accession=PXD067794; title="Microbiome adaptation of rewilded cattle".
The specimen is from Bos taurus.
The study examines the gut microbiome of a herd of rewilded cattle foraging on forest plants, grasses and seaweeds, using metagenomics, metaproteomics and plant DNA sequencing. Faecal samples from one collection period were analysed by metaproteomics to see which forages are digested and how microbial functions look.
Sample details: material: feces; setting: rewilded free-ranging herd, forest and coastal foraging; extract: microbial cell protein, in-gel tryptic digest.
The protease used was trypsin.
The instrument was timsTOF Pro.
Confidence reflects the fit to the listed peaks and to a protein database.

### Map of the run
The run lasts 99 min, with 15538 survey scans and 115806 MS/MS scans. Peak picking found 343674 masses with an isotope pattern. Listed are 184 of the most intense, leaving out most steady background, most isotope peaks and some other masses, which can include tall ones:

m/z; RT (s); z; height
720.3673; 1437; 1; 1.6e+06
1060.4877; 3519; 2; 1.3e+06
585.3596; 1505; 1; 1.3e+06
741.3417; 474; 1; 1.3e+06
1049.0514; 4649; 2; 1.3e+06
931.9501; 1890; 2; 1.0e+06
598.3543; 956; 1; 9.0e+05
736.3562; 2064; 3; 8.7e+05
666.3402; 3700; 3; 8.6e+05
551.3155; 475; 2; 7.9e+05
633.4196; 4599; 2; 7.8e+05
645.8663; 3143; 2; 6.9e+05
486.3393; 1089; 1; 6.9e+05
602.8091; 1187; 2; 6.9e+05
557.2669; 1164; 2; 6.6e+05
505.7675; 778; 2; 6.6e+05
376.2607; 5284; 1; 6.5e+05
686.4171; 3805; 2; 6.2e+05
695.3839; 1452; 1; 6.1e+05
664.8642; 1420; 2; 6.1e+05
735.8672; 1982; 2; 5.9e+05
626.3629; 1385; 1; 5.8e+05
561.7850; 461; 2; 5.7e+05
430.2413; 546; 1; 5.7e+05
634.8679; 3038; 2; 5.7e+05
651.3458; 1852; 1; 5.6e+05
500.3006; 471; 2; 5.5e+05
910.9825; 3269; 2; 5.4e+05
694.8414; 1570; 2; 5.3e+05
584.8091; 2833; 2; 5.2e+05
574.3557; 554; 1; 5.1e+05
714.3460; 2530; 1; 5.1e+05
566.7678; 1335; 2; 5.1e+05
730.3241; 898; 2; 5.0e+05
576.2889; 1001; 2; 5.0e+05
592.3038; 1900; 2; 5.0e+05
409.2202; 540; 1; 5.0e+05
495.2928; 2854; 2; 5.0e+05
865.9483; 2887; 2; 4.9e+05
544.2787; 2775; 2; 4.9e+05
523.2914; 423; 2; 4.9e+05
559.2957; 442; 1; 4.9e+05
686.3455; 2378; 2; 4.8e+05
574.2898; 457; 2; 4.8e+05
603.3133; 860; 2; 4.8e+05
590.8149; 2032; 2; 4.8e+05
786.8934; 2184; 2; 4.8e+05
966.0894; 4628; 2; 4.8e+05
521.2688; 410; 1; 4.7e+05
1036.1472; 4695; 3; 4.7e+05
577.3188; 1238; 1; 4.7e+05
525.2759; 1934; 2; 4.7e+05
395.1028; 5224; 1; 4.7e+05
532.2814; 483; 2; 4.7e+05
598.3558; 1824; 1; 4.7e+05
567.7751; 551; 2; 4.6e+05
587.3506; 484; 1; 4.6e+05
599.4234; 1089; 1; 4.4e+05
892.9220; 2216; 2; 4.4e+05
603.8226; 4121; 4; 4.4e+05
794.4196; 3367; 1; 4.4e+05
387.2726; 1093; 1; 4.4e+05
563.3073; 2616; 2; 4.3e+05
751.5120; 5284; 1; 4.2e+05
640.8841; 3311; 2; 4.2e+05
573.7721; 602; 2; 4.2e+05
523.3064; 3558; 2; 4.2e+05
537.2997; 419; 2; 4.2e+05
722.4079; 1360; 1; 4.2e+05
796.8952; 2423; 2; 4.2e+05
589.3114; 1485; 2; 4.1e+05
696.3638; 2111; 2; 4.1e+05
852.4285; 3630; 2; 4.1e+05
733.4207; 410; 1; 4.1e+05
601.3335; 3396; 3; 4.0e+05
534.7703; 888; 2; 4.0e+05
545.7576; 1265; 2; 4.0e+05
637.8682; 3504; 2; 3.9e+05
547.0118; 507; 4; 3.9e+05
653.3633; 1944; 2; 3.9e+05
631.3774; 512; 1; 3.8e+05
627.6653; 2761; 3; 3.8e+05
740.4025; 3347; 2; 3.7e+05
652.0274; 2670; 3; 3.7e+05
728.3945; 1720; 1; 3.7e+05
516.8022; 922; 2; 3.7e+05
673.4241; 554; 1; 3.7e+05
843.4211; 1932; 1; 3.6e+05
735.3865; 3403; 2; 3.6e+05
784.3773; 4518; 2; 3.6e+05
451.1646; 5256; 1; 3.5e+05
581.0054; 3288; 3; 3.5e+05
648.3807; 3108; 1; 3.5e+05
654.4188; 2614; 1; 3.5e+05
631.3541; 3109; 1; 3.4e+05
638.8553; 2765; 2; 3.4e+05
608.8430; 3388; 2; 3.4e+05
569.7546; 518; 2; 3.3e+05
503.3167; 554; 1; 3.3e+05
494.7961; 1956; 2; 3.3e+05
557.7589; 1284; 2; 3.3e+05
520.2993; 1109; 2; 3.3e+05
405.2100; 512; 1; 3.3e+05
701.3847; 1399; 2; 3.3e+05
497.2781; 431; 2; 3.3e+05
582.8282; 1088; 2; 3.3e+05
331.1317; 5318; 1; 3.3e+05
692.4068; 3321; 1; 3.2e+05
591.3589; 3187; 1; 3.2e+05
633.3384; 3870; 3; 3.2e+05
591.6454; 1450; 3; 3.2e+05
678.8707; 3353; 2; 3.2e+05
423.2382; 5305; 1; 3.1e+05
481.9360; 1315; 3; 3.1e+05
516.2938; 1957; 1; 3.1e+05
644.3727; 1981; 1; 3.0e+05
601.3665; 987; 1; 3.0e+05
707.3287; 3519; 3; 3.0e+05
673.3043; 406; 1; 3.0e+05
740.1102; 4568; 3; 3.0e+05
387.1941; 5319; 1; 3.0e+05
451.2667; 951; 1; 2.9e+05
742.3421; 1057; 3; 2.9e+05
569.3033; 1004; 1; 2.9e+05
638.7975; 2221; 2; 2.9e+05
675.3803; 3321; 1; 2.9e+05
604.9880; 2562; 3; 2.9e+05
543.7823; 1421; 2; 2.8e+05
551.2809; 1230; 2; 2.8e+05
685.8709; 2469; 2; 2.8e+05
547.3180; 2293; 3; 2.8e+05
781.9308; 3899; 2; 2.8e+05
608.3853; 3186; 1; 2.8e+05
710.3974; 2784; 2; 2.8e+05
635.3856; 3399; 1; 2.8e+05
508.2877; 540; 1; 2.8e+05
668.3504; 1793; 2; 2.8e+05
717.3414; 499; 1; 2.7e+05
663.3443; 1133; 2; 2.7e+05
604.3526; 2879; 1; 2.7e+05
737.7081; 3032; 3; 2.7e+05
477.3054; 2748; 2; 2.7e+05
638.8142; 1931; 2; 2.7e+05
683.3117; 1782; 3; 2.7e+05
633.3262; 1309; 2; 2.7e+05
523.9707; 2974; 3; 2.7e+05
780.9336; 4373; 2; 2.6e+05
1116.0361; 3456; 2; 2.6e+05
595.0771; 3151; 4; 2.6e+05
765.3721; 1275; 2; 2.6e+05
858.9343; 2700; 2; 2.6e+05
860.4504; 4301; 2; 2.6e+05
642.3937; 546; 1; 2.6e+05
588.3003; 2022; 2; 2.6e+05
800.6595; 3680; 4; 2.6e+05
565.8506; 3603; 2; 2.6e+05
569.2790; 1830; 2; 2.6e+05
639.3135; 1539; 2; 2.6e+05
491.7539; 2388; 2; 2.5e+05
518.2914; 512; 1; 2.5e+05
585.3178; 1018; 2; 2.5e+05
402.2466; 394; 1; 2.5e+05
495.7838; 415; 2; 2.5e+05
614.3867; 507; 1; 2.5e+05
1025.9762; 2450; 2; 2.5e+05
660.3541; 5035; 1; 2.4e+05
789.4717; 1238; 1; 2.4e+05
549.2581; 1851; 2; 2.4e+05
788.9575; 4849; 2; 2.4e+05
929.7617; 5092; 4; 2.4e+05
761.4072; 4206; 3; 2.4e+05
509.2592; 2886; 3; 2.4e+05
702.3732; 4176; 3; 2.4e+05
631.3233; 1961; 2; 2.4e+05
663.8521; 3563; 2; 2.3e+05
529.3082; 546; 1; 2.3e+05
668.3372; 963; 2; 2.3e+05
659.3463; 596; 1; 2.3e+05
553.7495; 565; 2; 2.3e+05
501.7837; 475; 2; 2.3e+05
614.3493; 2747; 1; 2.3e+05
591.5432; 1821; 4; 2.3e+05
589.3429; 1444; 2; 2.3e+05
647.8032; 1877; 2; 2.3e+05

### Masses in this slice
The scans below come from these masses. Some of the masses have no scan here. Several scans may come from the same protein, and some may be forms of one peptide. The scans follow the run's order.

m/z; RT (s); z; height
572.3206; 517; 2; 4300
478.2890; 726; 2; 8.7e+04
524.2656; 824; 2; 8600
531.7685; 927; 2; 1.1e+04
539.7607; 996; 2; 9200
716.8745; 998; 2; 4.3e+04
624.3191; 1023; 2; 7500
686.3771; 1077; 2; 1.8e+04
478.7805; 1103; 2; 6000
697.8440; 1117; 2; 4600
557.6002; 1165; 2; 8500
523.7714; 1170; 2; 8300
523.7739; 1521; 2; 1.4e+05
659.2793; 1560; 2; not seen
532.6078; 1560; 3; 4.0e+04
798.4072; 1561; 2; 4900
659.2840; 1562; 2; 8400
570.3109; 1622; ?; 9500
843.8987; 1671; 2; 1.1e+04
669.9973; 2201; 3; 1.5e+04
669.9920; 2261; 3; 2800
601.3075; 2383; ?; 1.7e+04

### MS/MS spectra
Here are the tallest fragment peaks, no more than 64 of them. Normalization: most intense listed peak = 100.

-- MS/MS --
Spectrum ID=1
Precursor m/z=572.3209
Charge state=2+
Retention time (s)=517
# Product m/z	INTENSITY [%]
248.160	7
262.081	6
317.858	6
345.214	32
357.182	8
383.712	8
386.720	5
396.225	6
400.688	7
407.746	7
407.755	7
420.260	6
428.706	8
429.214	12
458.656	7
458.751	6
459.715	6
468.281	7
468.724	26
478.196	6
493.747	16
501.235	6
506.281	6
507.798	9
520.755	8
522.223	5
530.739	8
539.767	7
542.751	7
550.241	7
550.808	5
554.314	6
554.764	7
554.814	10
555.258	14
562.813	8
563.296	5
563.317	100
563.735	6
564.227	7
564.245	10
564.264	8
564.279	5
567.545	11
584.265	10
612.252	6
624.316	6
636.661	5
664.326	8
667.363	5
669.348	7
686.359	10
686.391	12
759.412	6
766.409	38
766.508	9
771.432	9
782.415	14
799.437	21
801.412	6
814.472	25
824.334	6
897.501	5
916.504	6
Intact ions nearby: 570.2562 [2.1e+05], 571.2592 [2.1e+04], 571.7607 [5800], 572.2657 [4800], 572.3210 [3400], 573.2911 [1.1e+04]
Fragment ions:
  248.160 y2
  345.214 y3
  686.391 y6
  814.472 y7
  407.746 y7 2+
  507.798 y9 2+
  686.359 b6
  799.437 b7
  669.348 y6-NH3
  782.415 b7-NH3
  563.317 prec-H2O 2+
Call: ETVKNNIPTK
Confidence in the match: 0.99
Protein: Fibrinogen beta chain (FGB, P02676)

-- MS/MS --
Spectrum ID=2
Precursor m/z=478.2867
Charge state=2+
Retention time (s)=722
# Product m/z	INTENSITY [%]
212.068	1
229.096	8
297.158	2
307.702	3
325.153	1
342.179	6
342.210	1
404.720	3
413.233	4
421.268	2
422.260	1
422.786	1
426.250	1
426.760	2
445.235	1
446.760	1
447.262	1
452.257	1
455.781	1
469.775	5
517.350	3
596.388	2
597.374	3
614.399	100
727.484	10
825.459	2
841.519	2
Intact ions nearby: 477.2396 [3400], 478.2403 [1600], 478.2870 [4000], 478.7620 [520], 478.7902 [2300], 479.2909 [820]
Fragment ions:
  517.350 y4
  614.399 y5
  307.702 y5 2+
  727.484 y6
  841.519 y7
  421.268 y7 2+
  229.096 b2
  342.179 b3
  596.388 y5-H2O
  597.374 y5-NH3
  212.068 b2-NH3
  325.153 b3-NH3
  469.775 prec-NH3 2+
Call: NNIPTKLR
Confidence in the match: 0.99
Protein: Fibrinogen beta chain (FGB, P02676)

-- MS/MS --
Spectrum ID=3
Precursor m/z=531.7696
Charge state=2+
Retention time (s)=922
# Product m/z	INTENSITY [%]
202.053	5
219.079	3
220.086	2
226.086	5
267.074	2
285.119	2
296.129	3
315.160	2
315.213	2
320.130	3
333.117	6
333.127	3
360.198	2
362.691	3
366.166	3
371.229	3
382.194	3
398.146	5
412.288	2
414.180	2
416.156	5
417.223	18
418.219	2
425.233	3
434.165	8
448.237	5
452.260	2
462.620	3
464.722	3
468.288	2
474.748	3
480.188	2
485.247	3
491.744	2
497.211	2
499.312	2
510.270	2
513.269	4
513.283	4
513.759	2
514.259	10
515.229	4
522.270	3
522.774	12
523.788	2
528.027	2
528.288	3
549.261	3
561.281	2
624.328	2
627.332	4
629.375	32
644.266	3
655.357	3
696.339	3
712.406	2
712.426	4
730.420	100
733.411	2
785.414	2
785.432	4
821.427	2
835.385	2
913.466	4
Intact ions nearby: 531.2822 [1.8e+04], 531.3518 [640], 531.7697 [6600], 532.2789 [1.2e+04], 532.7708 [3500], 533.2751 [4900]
Fragment ions:
  417.223 y3
  629.375 y5
  730.420 y6
  474.748 y7 2+
  333.117 b3
  434.165 b4
  513.283 y4-NH3
  712.406 y6-H2O
  416.156 b4-H2O
  515.229 b5-H2O
  522.774 prec-H2O 2+
Call: GGW(+31.99)TVIQNR
Confidence in the match: 0.90
Protein: Fibrinogen beta chain (FGB, P02676)

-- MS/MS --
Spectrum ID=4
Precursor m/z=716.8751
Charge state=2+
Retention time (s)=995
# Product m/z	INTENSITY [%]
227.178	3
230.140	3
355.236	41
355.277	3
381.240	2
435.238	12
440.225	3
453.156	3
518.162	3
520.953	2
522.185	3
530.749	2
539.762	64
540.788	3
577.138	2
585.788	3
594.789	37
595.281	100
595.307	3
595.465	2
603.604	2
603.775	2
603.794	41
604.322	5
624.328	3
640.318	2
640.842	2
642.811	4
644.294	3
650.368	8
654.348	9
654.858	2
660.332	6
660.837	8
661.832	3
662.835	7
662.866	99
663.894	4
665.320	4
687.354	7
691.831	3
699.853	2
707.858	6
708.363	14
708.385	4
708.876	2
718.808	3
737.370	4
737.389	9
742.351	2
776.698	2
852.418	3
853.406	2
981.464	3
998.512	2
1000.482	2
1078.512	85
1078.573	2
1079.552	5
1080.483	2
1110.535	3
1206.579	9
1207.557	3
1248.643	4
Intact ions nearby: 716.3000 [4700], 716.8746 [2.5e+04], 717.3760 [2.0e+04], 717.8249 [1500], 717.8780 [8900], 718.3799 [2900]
Fragment ions:
  435.238 y3
  650.368 y5
  737.389 y6
  852.418 y7
  981.464 y8
  1078.512 y9
  539.762 y9 2+
  1206.579 y10
  603.794 y10 2+
  660.332 y11 2+
  227.178 b2
  355.236 b3
  998.512 b9
  530.749 y9-H2O 2+
  594.789 y10-H2O 2+
  595.281 y10-NH3 2+
  853.406 b8-NH3
  707.858 prec-H2O 2+
  708.363 prec-NH3 2+
  644.294 internal PEDSSK
  660.837 y11 2+ 13C
Call: LIQPEDSSKPYR
Confidence in the match: 0.99
Protein: Fibrinogen beta chain (FGB, P02676)

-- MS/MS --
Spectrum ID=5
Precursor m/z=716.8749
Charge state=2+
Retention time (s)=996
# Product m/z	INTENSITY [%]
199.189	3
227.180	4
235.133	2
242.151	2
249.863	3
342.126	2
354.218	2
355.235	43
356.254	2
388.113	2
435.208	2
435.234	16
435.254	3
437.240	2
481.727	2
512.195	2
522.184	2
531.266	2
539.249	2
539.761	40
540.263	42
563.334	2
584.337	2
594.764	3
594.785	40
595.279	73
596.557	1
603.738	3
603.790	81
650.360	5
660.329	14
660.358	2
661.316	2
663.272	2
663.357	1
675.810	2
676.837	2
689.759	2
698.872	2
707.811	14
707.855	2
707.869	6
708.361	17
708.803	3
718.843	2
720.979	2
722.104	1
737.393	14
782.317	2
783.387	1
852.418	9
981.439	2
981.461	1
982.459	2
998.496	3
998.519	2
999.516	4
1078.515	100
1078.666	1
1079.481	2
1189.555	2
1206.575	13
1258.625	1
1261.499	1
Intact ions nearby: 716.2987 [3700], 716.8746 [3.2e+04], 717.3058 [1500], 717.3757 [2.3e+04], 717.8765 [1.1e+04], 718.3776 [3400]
Same precursor as scan 4 and at about the same time. Recurring here: that scan's y6, y7, y8, y9, y9 2+, y10, y10 2+ and y11 2+.
Fragment ions:
  435.234 y3
  563.334 y4
  650.360 y5
  737.393 y6
  852.418 y7
  981.461 y8
  1078.515 y9
  539.761 y9 2+
  1206.575 y10
  603.790 y10 2+
  660.329 y11 2+
  355.235 b3
  783.387 b7
  998.519 b9
  1258.625 b11
  1189.555 y10-NH3
  594.785 y10-H2O 2+
  595.279 y10-NH3 2+
  435.254 b4-NH3
  707.869 prec-H2O 2+
  708.361 prec-NH3 2+
  242.151 internal IQ
  540.263 y9 2+ 13C
  982.459 y8 13C
Call: LIQPEDSSKPYR
Confidence in the match: 0.99
Protein: Fibrinogen beta chain (FGB, P02676)

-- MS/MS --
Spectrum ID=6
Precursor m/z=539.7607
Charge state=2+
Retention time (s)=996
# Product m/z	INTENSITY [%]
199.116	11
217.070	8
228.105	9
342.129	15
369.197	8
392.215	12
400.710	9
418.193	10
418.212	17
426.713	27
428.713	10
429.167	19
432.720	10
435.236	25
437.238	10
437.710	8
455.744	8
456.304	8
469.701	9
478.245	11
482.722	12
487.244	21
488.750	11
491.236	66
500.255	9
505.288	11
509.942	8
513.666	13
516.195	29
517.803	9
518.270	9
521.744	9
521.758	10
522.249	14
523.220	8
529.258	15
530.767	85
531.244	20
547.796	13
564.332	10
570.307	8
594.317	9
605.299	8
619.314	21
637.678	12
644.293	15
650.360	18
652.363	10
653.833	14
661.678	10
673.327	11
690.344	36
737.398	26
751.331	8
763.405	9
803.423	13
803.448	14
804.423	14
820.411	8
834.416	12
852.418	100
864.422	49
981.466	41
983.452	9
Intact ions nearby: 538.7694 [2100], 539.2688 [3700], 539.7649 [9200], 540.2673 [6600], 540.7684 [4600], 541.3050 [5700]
Compared with scan 5, the neutral mass is about 354.23 Da lighter. Recurring here: that scan's y3, y5, y6, y7 and y8. Moved by the same mass: scan 5's b7 to 429.167 (b4 here), b9 to 644.293 (b6 here).
Fragment ions:
  435.236 y3
  650.360 y5
  737.398 y6
  369.197 y6 2+
  852.418 y7
  426.713 y7 2+
  981.466 y8
  491.236 y8 2+
  342.129 b3
  429.167 b4
  516.195 b5
  644.293 b6
  418.212 y3-NH3
  834.416 y7-H2O
  418.193 y7-NH3 2+
  482.722 y8-NH3 2+
  531.244 prec-NH3 2+
Call: PEDSSKPYR
Confidence in the match: 0.99
Protein: Fibrinogen beta chain (FGB, P02676)

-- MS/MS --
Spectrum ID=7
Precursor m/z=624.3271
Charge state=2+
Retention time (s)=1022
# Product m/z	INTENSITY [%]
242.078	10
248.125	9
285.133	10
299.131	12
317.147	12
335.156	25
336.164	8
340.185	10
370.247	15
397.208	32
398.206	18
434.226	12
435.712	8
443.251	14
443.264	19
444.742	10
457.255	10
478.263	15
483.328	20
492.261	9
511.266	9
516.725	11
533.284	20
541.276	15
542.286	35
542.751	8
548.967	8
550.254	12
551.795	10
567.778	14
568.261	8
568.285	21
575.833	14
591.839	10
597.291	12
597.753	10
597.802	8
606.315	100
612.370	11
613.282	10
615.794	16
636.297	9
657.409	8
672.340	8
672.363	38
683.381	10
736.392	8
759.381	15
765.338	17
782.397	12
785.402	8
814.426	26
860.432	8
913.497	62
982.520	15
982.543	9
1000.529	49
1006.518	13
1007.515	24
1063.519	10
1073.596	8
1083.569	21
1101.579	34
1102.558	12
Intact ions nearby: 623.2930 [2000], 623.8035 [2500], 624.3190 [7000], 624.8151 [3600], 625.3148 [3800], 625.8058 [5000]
Fragment ions:
  248.125 y2
  335.156 y3
  434.226 y4
  765.338 y7
  1006.518 y9
  567.778 y10 2+
  370.247 b3
  483.328 b4
  612.370 b5
  814.426 b7
  913.497 b8
  457.255 b8 2+
  1000.529 b9
  1101.579 b10
  317.147 y3-H2O
  982.520 b9-H2O
  492.261 b9-NH3 2+
  1083.569 b10-H2O
  542.286 b10-H2O 2+
Call: IQKLESDVSTQ
Confidence in the match: 0.99
Protein: Fibrinogen beta chain (FGB, P02676)

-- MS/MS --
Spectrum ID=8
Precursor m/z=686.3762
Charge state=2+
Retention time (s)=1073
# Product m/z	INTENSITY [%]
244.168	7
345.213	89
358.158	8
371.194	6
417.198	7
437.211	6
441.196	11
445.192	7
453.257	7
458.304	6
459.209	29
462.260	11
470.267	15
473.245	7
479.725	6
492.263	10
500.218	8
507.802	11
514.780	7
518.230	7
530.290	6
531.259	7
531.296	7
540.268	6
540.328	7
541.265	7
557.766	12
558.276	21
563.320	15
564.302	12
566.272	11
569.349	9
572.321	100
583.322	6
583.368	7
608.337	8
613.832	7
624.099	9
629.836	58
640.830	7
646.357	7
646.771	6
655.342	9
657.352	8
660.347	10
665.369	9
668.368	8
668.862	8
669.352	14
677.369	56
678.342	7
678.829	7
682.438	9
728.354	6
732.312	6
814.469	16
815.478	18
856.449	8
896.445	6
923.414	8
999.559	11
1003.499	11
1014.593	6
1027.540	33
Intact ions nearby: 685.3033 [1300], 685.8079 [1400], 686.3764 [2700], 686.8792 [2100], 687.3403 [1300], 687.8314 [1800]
Relative to scan 1, the neutral mass is about 228.11 Da heavier. Shared peaks include that scan's y3, y7 and y9 2+. Shifted by that mass: scan 1's b7 to 1027.540 (b9 here).
Fragment ions:
  345.213 y3
  814.469 y7
  1014.593 y9
  507.802 y9 2+
  572.321 y10 2+
  629.836 y11 2+
  358.158 b3
  459.209 b4
  558.276 b5
  1027.540 b9
  563.320 y10-H2O 2+
  441.196 b4-H2O
  540.268 b5-H2O
  896.445 b8-H2O
  677.369 prec-H2O 2+
  445.192 internal DETV
Call: IDETVKNNIPTK
Confidence in the match: 0.99
Protein: Fibrinogen beta chain (FGB, P02676)

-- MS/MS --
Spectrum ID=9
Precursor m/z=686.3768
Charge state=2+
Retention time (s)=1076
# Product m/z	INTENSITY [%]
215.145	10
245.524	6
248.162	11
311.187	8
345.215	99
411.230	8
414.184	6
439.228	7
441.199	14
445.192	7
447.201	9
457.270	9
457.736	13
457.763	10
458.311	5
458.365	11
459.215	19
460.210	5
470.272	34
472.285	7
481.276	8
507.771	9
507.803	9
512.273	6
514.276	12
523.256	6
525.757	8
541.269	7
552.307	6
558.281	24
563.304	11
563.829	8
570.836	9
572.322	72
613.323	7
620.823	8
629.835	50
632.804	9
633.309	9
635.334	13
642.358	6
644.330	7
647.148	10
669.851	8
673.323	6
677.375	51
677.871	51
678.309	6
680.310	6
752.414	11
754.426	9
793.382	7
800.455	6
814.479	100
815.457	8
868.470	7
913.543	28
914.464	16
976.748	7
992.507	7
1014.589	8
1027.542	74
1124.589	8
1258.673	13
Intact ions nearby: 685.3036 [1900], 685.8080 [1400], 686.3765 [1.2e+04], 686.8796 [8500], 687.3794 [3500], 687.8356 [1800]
Same precursor as scan 8 and at about the same time. Shared peaks include scan 8's b5, b9, y3, y7, y9, y9 2+, y10 2+ and y11 2+.
Fragment ions:
  248.162 y2
  345.215 y3
  814.479 y7
  913.543 y8
  457.270 y8 2+
  1014.589 y9
  507.803 y9 2+
  572.322 y10 2+
  1258.673 y11
  629.835 y11 2+
  459.215 b4
  558.281 b5
  914.464 b8
  457.736 b8 2+
  1027.542 b9
  514.276 b9 2+
  1124.589 b10
  613.323 b11 2+
  620.823 y11-H2O 2+
  441.199 b4-H2O
  677.375 prec-H2O 2+
  677.871 prec-NH3 2+
  439.228 internal NNIP
  445.192 internal DETV
  470.272 internal KNNI
Call: IDETVKNNIPTK
Confidence in the match: 0.99
Protein: Fibrinogen beta chain (FGB, P02676)

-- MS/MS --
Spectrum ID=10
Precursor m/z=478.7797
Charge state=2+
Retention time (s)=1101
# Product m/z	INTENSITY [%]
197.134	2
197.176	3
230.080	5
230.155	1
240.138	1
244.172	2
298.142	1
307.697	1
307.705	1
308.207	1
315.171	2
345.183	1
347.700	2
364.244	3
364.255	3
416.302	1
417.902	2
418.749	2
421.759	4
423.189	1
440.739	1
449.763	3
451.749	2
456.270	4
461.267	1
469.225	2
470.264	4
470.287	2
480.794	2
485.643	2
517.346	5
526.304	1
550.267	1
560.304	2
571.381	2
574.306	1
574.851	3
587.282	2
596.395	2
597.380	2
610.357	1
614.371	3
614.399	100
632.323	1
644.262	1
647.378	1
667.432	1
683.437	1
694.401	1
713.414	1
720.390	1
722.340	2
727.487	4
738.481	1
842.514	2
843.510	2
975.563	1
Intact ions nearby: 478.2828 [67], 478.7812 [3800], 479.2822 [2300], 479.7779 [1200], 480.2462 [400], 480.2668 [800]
Relative to scan 2, this peptide measures about 0.99 Da heavier. Recurring here: scan 2's y4, y5, y5 2+ and y6. Moved by the same mass, divided by the ion's charge: that scan's b2 to 230.080, y7 to 842.514, y7 2+ to 421.759.
Fragment ions:
  416.302 y3
  517.346 y4
  614.399 y5
  307.705 y5 2+
  727.487 y6
  364.244 y6 2+
  842.514 y7
  421.759 y7 2+
  230.080 b2
  596.395 y5-H2O
  597.380 y5-NH3
  423.189 b4-NH3
  315.171 a3
  470.264 prec-NH3 2+
Call: NN(+0.98)IPTKLR
Confidence in the match: 0.99
Protein: Fibrinogen beta chain (FGB, P02676)

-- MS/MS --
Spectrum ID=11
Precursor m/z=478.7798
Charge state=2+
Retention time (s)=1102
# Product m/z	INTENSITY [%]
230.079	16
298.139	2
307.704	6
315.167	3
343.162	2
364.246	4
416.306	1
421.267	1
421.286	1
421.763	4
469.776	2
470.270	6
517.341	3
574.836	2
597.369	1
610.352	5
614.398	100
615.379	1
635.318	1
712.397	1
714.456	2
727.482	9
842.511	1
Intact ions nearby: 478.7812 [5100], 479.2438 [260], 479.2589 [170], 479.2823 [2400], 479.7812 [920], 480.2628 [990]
The same precursor as scan 10 and at about the same time. Shared peaks include scan 10's y3, y4, y5, y5 2+, y6, y6 2+, y7 and y7 2+.
Fragment ions:
  416.306 y3
  517.341 y4
  614.398 y5
  307.704 y5 2+
  727.482 y6
  364.246 y6 2+
  842.511 y7
  421.763 y7 2+
  230.079 b2
  343.162 b3
  597.369 y5-NH3
  315.167 a3
  469.776 prec-H2O 2+
  470.270 prec-NH3 2+
Call: NN(+0.98)IPTKLR
Confidence in the match: 0.85
Alternatives: N(+0.98)NIPTKLR (0.15)
Protein: Fibrinogen beta chain (FGB, P02676)

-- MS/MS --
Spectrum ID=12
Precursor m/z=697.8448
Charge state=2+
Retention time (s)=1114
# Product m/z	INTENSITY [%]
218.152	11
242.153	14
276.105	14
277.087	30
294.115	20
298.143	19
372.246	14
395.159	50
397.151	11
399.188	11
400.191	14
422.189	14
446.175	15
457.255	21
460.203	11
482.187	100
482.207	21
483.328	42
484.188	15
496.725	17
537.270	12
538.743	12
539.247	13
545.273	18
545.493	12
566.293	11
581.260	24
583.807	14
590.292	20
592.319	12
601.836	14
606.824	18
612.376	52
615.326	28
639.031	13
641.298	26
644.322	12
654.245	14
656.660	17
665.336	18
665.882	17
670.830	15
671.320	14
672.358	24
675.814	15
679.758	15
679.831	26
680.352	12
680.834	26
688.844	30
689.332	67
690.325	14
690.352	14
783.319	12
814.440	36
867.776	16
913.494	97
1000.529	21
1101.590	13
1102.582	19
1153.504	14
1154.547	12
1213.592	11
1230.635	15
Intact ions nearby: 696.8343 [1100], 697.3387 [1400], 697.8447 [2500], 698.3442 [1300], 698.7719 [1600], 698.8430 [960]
Against scan 7, the neutral mass is about 147.04 Da heavier. Shared peaks include that scan's b4, b5, b7, b8, b8 2+, b9 and b10. Shifted by that mass, divided by the ion's charge: that scan's y2 to 395.159 (y3 here), y3 to 482.187 (y4 here), y4 to 581.260 (y5 here), y10 2+ to 641.298 (y11 2+ here).
Fragment ions:
  294.115 y2
  395.159 y3
  482.187 y4
  581.260 y5
  783.319 y7
  641.298 y11 2+
  242.153 b2
  483.328 b4
  612.376 b5
  814.440 b7
  913.494 b8
  457.255 b8 2+
  1000.529 b9
  1101.590 b10
  615.326 b11 2+
  277.087 y2-NH3
  688.844 prec-H2O 2+
  689.332 prec-NH3 2+
Call: IQKLESDVSTQM(+15.99)
Confidence in the match: 0.99
Protein: Fibrinogen beta chain (FGB, P02676)

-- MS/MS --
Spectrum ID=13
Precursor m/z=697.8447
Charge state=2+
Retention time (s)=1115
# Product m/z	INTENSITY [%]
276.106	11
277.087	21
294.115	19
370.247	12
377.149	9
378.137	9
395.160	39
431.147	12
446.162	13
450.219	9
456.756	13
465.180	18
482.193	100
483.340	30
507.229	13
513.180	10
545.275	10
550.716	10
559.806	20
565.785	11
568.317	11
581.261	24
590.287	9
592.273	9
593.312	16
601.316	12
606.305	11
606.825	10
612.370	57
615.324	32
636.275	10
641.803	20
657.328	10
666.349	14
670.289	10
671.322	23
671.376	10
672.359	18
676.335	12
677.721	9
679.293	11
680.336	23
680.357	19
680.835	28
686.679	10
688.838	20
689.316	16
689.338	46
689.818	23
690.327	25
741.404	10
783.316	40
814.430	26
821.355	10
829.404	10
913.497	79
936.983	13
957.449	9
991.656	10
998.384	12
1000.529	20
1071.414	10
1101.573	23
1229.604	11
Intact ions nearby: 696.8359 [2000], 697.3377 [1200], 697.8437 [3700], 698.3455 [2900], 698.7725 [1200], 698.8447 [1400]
Same precursor as scan 12 and at about the same time. Shared peaks include that scan's b9, b10, b11 2+, y2, y3, y4, y5 and y7.
Fragment ions:
  294.115 y2
  395.160 y3
  482.193 y4
  581.261 y5
  783.316 y7
  370.247 b3
  612.370 b5
  814.430 b7
  913.497 b8
  1000.529 b9
  1101.573 b10
  615.324 b11 2+
  277.087 y2-NH3
  377.149 y3-H2O
  378.137 y3-NH3
  688.838 prec-H2O 2+
  689.338 prec-NH3 2+
Call: IQKLESDVSTQM(+15.99)
Confidence in the match: 0.99
Protein: Fibrinogen beta chain (FGB, P02676)

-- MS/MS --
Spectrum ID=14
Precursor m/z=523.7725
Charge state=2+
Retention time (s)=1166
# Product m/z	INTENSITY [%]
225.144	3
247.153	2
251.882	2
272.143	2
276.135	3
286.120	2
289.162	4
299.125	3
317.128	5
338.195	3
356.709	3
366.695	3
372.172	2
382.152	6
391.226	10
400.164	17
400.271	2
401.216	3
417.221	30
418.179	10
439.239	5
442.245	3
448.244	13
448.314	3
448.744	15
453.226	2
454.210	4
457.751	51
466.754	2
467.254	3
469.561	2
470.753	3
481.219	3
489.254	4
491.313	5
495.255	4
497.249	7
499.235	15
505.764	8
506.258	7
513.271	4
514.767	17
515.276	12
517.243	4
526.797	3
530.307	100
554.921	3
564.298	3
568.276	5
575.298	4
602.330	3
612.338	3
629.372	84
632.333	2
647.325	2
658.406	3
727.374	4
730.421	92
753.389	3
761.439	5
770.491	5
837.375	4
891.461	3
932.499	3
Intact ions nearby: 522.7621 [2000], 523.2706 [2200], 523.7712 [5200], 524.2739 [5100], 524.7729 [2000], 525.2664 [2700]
Relative to scan 3, the neutral mass is about 15.99 Da lighter. Recurring here: scan 3's y3, y5 and y6. Moved by the same mass, divided by the ion's charge: scan 3's b3 to 317.128, b4 to 418.179, y7 2+ to 466.754.
Fragment ions:
  289.162 y2
  417.221 y3
  530.307 y4
  629.372 y5
  730.421 y6
  932.499 y7
  466.754 y7 2+
  495.255 y8 2+
  317.128 b3
  418.179 b4
  517.243 b5
  513.271 y4-NH3
  612.338 y5-NH3
  356.709 y6-H2O 2+
  457.751 y7-H2O 2+
  400.164 b4-H2O
  499.235 b5-H2O
  514.767 prec-H2O 2+
  467.254 y7 2+ 13C
Call: GGW(+15.99)TVIQNR
Confidence in the match: 0.90
Protein: Fibrinogen beta chain (FGB, P02676)

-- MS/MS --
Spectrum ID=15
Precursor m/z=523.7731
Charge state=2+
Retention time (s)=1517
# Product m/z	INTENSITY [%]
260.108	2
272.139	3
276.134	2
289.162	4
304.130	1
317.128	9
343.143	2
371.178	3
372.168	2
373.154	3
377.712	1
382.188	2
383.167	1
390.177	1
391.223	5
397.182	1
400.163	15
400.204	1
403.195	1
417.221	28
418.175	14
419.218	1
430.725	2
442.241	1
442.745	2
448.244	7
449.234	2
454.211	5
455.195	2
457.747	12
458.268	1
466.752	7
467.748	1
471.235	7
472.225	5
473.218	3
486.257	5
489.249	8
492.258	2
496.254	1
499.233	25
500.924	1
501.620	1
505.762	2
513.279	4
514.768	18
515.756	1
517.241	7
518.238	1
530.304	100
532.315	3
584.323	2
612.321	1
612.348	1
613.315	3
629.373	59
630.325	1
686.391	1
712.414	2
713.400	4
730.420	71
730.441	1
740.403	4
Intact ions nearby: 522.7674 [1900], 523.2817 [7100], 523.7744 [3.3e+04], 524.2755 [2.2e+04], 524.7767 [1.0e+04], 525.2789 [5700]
The same precursor as scan 14, but 6 min later. The peaks in common include that scan's b4, b5, y2, y3, y4, y5, y6 and y7 2+.
Fragment ions:
  289.162 y2
  417.221 y3
  530.304 y4
  629.373 y5
  730.420 y6
  466.752 y7 2+
  317.128 b3
  418.175 b4
  517.241 b5
  630.325 b6
  272.139 y2-NH3
  513.279 y4-NH3
  612.348 y5-NH3
  712.414 y6-H2O
  713.400 y6-NH3
  457.747 y7-H2O 2+
  486.257 y8-H2O 2+
  400.163 b4-H2O
  499.233 b5-H2O
  390.177 a4
  489.249 a5
  514.768 prec-H2O 2+
  276.134 internal W(+15.99)T-CO
  304.130 internal W(+15.99)T
  403.195 internal W(+15.99)TV
Call: GGW(+15.99)TVIQNR
Confidence in the match: 0.90
Protein: Fibrinogen beta chain (FGB, P02676)

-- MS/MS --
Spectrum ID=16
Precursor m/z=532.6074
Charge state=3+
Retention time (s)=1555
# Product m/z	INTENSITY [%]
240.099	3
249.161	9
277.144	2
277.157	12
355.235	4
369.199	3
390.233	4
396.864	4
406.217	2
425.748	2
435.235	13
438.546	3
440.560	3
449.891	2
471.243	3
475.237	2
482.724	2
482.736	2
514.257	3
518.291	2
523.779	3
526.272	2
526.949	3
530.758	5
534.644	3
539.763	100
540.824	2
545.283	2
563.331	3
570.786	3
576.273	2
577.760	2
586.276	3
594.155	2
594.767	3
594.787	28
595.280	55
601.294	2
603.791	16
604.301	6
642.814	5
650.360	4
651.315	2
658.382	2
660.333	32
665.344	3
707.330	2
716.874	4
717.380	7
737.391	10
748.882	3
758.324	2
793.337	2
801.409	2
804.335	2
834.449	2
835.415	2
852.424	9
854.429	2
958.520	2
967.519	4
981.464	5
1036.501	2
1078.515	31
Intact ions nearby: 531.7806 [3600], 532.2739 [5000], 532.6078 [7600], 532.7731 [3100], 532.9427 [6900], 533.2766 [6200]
Compared with scan 4, the neutral mass is about 163.06 Da heavier. Shared peaks include that scan's y5, y6, y7, y8, y9, y9 2+, y10 2+ and y11 2+. Shifted by that mass: scan 4's b3 to 518.291 (b4 here).
Fragment ions:
  435.235 y3
  563.331 y4
  650.360 y5
  737.391 y6
  369.199 y6 2+
  852.424 y7
  981.464 y8
  1078.515 y9
  539.763 y9 2+
  603.791 y10 2+
  660.333 y11 2+
  440.560 y11 3+
  716.874 y12 2+
  277.157 b2
  518.291 b4
  482.724 y8-NH3 2+
  530.758 y9-H2O 2+
  594.787 y10-H2O 2+
  595.280 y10-NH3 2+
  249.161 a2
  355.235 internal LIQ
  717.380 y12 2+ 13C
Call: YLIQPEDSSKPYR
Confidence in the match: 0.99
Protein: Fibrinogen beta chain (FGB, P02676)

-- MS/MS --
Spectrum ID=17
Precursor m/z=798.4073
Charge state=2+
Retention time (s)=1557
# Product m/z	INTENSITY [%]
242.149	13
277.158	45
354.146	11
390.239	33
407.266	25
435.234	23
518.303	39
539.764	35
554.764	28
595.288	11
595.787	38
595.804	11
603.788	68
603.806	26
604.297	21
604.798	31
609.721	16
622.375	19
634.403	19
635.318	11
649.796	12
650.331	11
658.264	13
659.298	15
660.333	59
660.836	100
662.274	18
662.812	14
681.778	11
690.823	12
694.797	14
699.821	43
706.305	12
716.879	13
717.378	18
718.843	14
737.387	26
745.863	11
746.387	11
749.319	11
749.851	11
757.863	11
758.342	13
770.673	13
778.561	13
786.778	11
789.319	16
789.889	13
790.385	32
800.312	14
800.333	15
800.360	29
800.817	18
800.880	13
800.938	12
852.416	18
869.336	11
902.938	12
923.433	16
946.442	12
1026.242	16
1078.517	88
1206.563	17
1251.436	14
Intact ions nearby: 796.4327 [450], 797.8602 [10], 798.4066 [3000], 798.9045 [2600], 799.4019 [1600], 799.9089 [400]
Same neutral mass as scan 16, in a different charge state and at about the same time. Shared peaks include scan 16's y3, y6, y7, y9, y9 2+, y10 2+, y11 2+ and y12 2+.
Fragment ions:
  435.234 y3
  737.387 y6
  852.416 y7
  1078.517 y9
  539.764 y9 2+
  1206.563 y10
  603.788 y10 2+
  660.333 y11 2+
  716.879 y12 2+
  277.158 b2
  390.239 b3
  518.303 b4
  946.442 b8
  595.288 y10-NH3 2+
  789.889 prec-NH3 2+
  717.378 y12 2+ 13C
Call: YLIQPEDSSKPYR
Confidence in the match: 0.99
Protein: Fibrinogen beta chain (FGB, P02676)

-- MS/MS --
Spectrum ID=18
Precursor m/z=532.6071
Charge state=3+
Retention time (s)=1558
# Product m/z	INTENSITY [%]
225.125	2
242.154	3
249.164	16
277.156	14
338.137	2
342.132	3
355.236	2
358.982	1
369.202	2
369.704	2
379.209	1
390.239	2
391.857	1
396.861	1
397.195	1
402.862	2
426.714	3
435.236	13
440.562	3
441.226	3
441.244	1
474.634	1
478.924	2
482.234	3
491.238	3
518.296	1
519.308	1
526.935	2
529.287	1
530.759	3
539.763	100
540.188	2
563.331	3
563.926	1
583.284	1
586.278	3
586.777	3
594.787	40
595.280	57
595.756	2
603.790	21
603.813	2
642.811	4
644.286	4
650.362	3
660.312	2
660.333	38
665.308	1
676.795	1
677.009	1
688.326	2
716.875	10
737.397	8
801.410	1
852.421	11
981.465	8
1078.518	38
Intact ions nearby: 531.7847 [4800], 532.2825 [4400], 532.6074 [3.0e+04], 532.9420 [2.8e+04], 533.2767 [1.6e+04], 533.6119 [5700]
Same neutral mass as scan 17, in a different charge state and at about the same time. Shared peaks include that scan's y3, y6, y7, y9, y9 2+, y10 2+, y11 2+ and y12 2+.
Fragment ions:
  435.236 y3
  563.331 y4
  650.362 y5
  737.397 y6
  369.202 y6 2+
  852.421 y7
  426.714 y7 2+
  981.465 y8
  491.238 y8 2+
  1078.518 y9
  539.763 y9 2+
  603.790 y10 2+
  402.862 y10 3+
  660.333 y11 2+
  716.875 y12 2+
  277.156 b2
  390.239 b3
  518.296 b4
  482.234 y8-H2O 2+
  530.759 y9-H2O 2+
  594.787 y10-H2O 2+
  595.280 y10-NH3 2+
  526.935 prec-NH3 3+
  342.132 internal PED
  355.236 internal LIQ
  644.286 internal PEDSSK
Call: YLIQPEDSSKPYR
Confidence in the match: 0.99
Protein: Fibrinogen beta chain (FGB, P02676)

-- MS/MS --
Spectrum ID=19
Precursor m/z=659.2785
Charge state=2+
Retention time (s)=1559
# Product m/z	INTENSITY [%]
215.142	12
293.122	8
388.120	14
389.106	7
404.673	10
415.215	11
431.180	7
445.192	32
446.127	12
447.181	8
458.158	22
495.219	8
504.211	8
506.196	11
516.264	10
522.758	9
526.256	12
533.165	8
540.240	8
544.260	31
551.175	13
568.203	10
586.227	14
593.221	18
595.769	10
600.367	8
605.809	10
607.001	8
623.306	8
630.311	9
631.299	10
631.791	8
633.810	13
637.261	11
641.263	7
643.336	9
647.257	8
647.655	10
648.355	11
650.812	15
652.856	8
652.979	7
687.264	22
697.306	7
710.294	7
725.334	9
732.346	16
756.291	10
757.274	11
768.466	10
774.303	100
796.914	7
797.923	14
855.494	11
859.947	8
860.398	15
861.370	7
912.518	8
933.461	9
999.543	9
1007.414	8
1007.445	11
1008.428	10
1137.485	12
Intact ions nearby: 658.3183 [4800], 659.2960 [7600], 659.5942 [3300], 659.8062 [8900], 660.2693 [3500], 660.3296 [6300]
Fragment ions:
  458.158 y3
  586.227 y4
  687.264 y5
  774.303 y6
  445.192 b4
  544.260 b5
  631.299 b6
  732.346 b7
  860.398 b8
  1007.445 b9
  568.203 y4-H2O
  756.291 y6-H2O
  757.274 y6-NH3
  526.256 b5-H2O
  215.142 a2
  516.264 a5
  431.180 internal ESDV
  506.196 internal TQM(+15.99)E
Call: LESDVSTQM(+15.99)EY
Confidence in the match: 0.99
Protein: Fibrinogen beta chain (FGB, P02676)

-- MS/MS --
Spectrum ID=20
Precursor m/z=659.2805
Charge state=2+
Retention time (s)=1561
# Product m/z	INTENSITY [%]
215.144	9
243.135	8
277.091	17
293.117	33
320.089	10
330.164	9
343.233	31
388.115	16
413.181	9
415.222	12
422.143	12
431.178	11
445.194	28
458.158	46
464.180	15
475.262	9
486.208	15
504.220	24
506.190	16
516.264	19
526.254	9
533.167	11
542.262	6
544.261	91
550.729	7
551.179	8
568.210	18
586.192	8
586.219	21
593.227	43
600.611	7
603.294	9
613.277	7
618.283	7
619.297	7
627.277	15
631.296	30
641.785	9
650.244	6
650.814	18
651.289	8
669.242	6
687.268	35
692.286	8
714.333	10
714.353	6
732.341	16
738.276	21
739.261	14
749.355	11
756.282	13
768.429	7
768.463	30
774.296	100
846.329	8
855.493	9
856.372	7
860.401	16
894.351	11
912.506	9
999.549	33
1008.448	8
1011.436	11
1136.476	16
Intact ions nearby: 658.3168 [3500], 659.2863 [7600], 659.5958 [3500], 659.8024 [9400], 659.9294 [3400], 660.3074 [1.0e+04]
Same precursor as scan 19 and at about the same time. The peaks in common include that scan's b5, b6, b7, b8, y3, y4, y5 and y6.
Fragment ions:
  458.158 y3
  586.219 y4
  687.268 y5
  774.296 y6
  243.135 b2
  330.164 b3
  445.194 b4
  544.261 b5
  631.296 b6
  732.341 b7
  860.401 b8
  1136.476 b10
  293.117 y2-H2O
  568.210 y4-H2O
  756.282 y6-H2O
  526.254 b5-H2O
  613.277 b6-H2O
  714.333 b7-H2O
  516.264 a5
  627.277 prec-CH4SO 2+
  431.178 internal ESDV
  464.180 internal STQM(+15.99)
  506.190 internal TQM(+15.99)E
Call: LESDVSTQM(+15.99)EY
Confidence in the match: 0.99
Protein: Fibrinogen beta chain (FGB, P02676)

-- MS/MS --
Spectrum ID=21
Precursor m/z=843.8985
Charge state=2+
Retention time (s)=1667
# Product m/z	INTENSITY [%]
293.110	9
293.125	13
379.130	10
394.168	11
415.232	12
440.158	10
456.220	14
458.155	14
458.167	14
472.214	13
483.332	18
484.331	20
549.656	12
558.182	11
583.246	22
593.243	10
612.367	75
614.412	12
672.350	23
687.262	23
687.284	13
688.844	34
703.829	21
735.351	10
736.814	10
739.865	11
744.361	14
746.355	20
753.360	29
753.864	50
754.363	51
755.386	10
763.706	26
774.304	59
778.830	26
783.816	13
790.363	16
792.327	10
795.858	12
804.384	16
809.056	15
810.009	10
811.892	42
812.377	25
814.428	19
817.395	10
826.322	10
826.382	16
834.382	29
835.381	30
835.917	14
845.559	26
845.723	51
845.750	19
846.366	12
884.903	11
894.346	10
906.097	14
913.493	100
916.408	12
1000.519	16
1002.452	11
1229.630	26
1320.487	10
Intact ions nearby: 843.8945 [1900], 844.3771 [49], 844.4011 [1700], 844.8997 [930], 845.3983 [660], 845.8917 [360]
Compared with scan 12, the neutral mass is about 292.11 Da heavier. Recurring here: scan 12's b4, b5, b7, b8 and b9. Moved by the same mass: that scan's y3 to 687.262 (y5 here), y4 to 774.304 (y6 here).
Fragment ions:
  458.155 y3
  687.262 y5
  774.304 y6
  483.332 b4
  612.367 b5
  814.428 b7
  913.493 b8
  1000.519 b9
  1229.630 b11
  688.844 b12 2+
  753.360 b13 2+
  293.110 y2-H2O
  778.830 y13-NH3 2+
  744.361 b13-H2O 2+
  811.892 prec-CH4SO 2+
  835.381 prec-NH3 2+
  753.864 b13 2+ 13C
  754.363 b13 2+ 13C2
Call: IQKLESDVSTQM(+15.99)EY
Confidence in the match: 0.99
Protein: Fibrinogen beta chain (FGB, P02676)

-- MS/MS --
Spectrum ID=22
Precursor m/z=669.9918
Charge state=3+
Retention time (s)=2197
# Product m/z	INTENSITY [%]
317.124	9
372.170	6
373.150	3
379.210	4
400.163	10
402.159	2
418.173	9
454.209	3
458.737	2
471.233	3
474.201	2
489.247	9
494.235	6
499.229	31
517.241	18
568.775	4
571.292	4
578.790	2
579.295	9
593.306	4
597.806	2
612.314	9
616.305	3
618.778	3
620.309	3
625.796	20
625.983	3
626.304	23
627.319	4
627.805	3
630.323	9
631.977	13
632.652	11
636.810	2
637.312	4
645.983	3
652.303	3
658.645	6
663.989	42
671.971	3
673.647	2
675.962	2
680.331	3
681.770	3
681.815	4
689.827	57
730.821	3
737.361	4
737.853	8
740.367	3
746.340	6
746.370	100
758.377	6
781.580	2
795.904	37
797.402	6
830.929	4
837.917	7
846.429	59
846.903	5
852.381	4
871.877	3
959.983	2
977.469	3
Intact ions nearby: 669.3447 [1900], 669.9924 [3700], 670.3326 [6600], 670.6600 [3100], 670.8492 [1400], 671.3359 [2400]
Against scan 15, this peptide measures about 961.42 Da heavier. The peaks in common include scan 15's b3, b4, b5 and b6.
Fragment ions:
  379.210 y3
  494.235 y4
  593.306 y5
  680.331 y6
  737.361 y7
  852.381 y8
  568.775 y10 2+
  625.796 y11 2+
  689.827 y12 2+
  746.370 y13 2+
  795.904 y14 2+
  846.429 y15 2+
  631.977 y16 3+
  317.124 b3
  418.173 b4
  517.241 b5
  630.323 b6
  758.377 b7
  578.790 b10 2+
  737.853 y13-NH3 2+
  837.917 y15-NH3 2+
  400.163 b4-H2O
  499.229 b5-H2O
  612.314 b6-H2O
  740.367 b7-H2O
  627.805 b11-NH3 2+
  489.247 a5
  663.989 prec-H2O 3+
Call: GGW(+15.99)TVIQNRQDGSVDFGR
Confidence in the match: 0.70
Alternatives: something unlisted (0.30)
Protein: Fibrinogen beta chain (FGB, P02676), if the peptide is right

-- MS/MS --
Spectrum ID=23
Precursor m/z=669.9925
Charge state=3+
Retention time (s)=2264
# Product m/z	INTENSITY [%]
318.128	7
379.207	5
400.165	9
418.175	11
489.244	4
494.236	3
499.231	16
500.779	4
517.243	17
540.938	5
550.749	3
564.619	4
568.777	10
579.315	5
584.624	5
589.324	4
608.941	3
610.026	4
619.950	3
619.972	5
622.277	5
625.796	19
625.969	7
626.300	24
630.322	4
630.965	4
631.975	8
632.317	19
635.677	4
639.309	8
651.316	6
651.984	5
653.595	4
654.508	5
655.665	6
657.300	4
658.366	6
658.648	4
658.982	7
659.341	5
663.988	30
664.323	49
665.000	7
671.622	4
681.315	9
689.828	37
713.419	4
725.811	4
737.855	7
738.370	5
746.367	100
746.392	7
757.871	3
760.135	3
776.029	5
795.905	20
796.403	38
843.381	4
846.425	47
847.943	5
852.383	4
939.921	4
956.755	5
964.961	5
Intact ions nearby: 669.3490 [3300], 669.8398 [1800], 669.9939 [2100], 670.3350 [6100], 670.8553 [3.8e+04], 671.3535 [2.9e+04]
Compared with scan 15, the neutral mass is about 961.42 Da heavier. Recurring here: scan 15's b4, b5 and b6.
Fragment ions:
  379.207 y3
  494.236 y4
  852.383 y8
  568.777 y10 2+
  625.796 y11 2+
  689.828 y12 2+
  746.367 y13 2+
  795.905 y14 2+
  846.425 y15 2+
  564.619 y15 3+
  631.975 y16 3+
  418.175 b4
  517.243 b5
  630.322 b6
  757.871 b14 2+
  681.315 y12-NH3 2+
  737.855 y13-NH3 2+
  400.165 b4-H2O
  499.231 b5-H2O
  489.244 a5
  663.988 prec-H2O 3+
  664.323 prec-NH3 3+
  626.300 y11 2+ 13C
  796.403 y14 2+ 13C
Call: GGW(+15.99)TVIQNRQDGSVDFGR
Confidence in the match: 0.70
Alternatives: something unlisted (0.30)
Protein: Fibrinogen beta chain (FGB, P02676), if the peptide is right

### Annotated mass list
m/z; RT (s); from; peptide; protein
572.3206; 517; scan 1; ETVKNNIPTK; FGB
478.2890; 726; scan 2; NNIPTKLR; FGB
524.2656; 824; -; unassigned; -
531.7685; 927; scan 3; GGW(+31.99)TVIQNR; FGB
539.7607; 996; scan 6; PEDSSKPYR; FGB
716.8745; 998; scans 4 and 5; LIQPEDSSKPYR; FGB
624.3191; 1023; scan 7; IQKLESDVSTQ; FGB
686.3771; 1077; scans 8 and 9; IDETVKNNIPTK; FGB
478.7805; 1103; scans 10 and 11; NN(+0.98)IPTKLR; FGB
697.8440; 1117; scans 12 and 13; IQKLESDVSTQM(+15.99); FGB
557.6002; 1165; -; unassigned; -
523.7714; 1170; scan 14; GGW(+15.99)TVIQNR; FGB
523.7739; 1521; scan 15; GGW(+15.99)TVIQNR; FGB
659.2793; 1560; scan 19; LESDVSTQM(+15.99)EY; FGB
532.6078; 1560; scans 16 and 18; YLIQPEDSSKPYR; FGB
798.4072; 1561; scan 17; YLIQPEDSSKPYR; FGB
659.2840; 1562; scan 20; LESDVSTQM(+15.99)EY; FGB
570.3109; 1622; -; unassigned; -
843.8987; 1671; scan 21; IQKLESDVSTQM(+15.99)EY; FGB
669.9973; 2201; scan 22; GGW(+15.99)TVIQNRQDGSVDFGR (uncertain); FGB, if the peptide is right
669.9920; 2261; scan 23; GGW(+15.99)TVIQNRQDGSVDFGR (uncertain); FGB, if the peptide is right
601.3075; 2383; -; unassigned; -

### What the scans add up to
- Scans 1, 2, 3, 4, 5, 6, 7, 8, 9, 10, 11, 12, 13, 14, 15, 16, 17, 18, 19, 20 and 21: 11 peptides of Fibrinogen beta chain (FGB, P02676). These scans cover residues 160-173, 186-199, 232-244 and 254-262 of its 468 residues. Scans 22 and 23 may belong here too.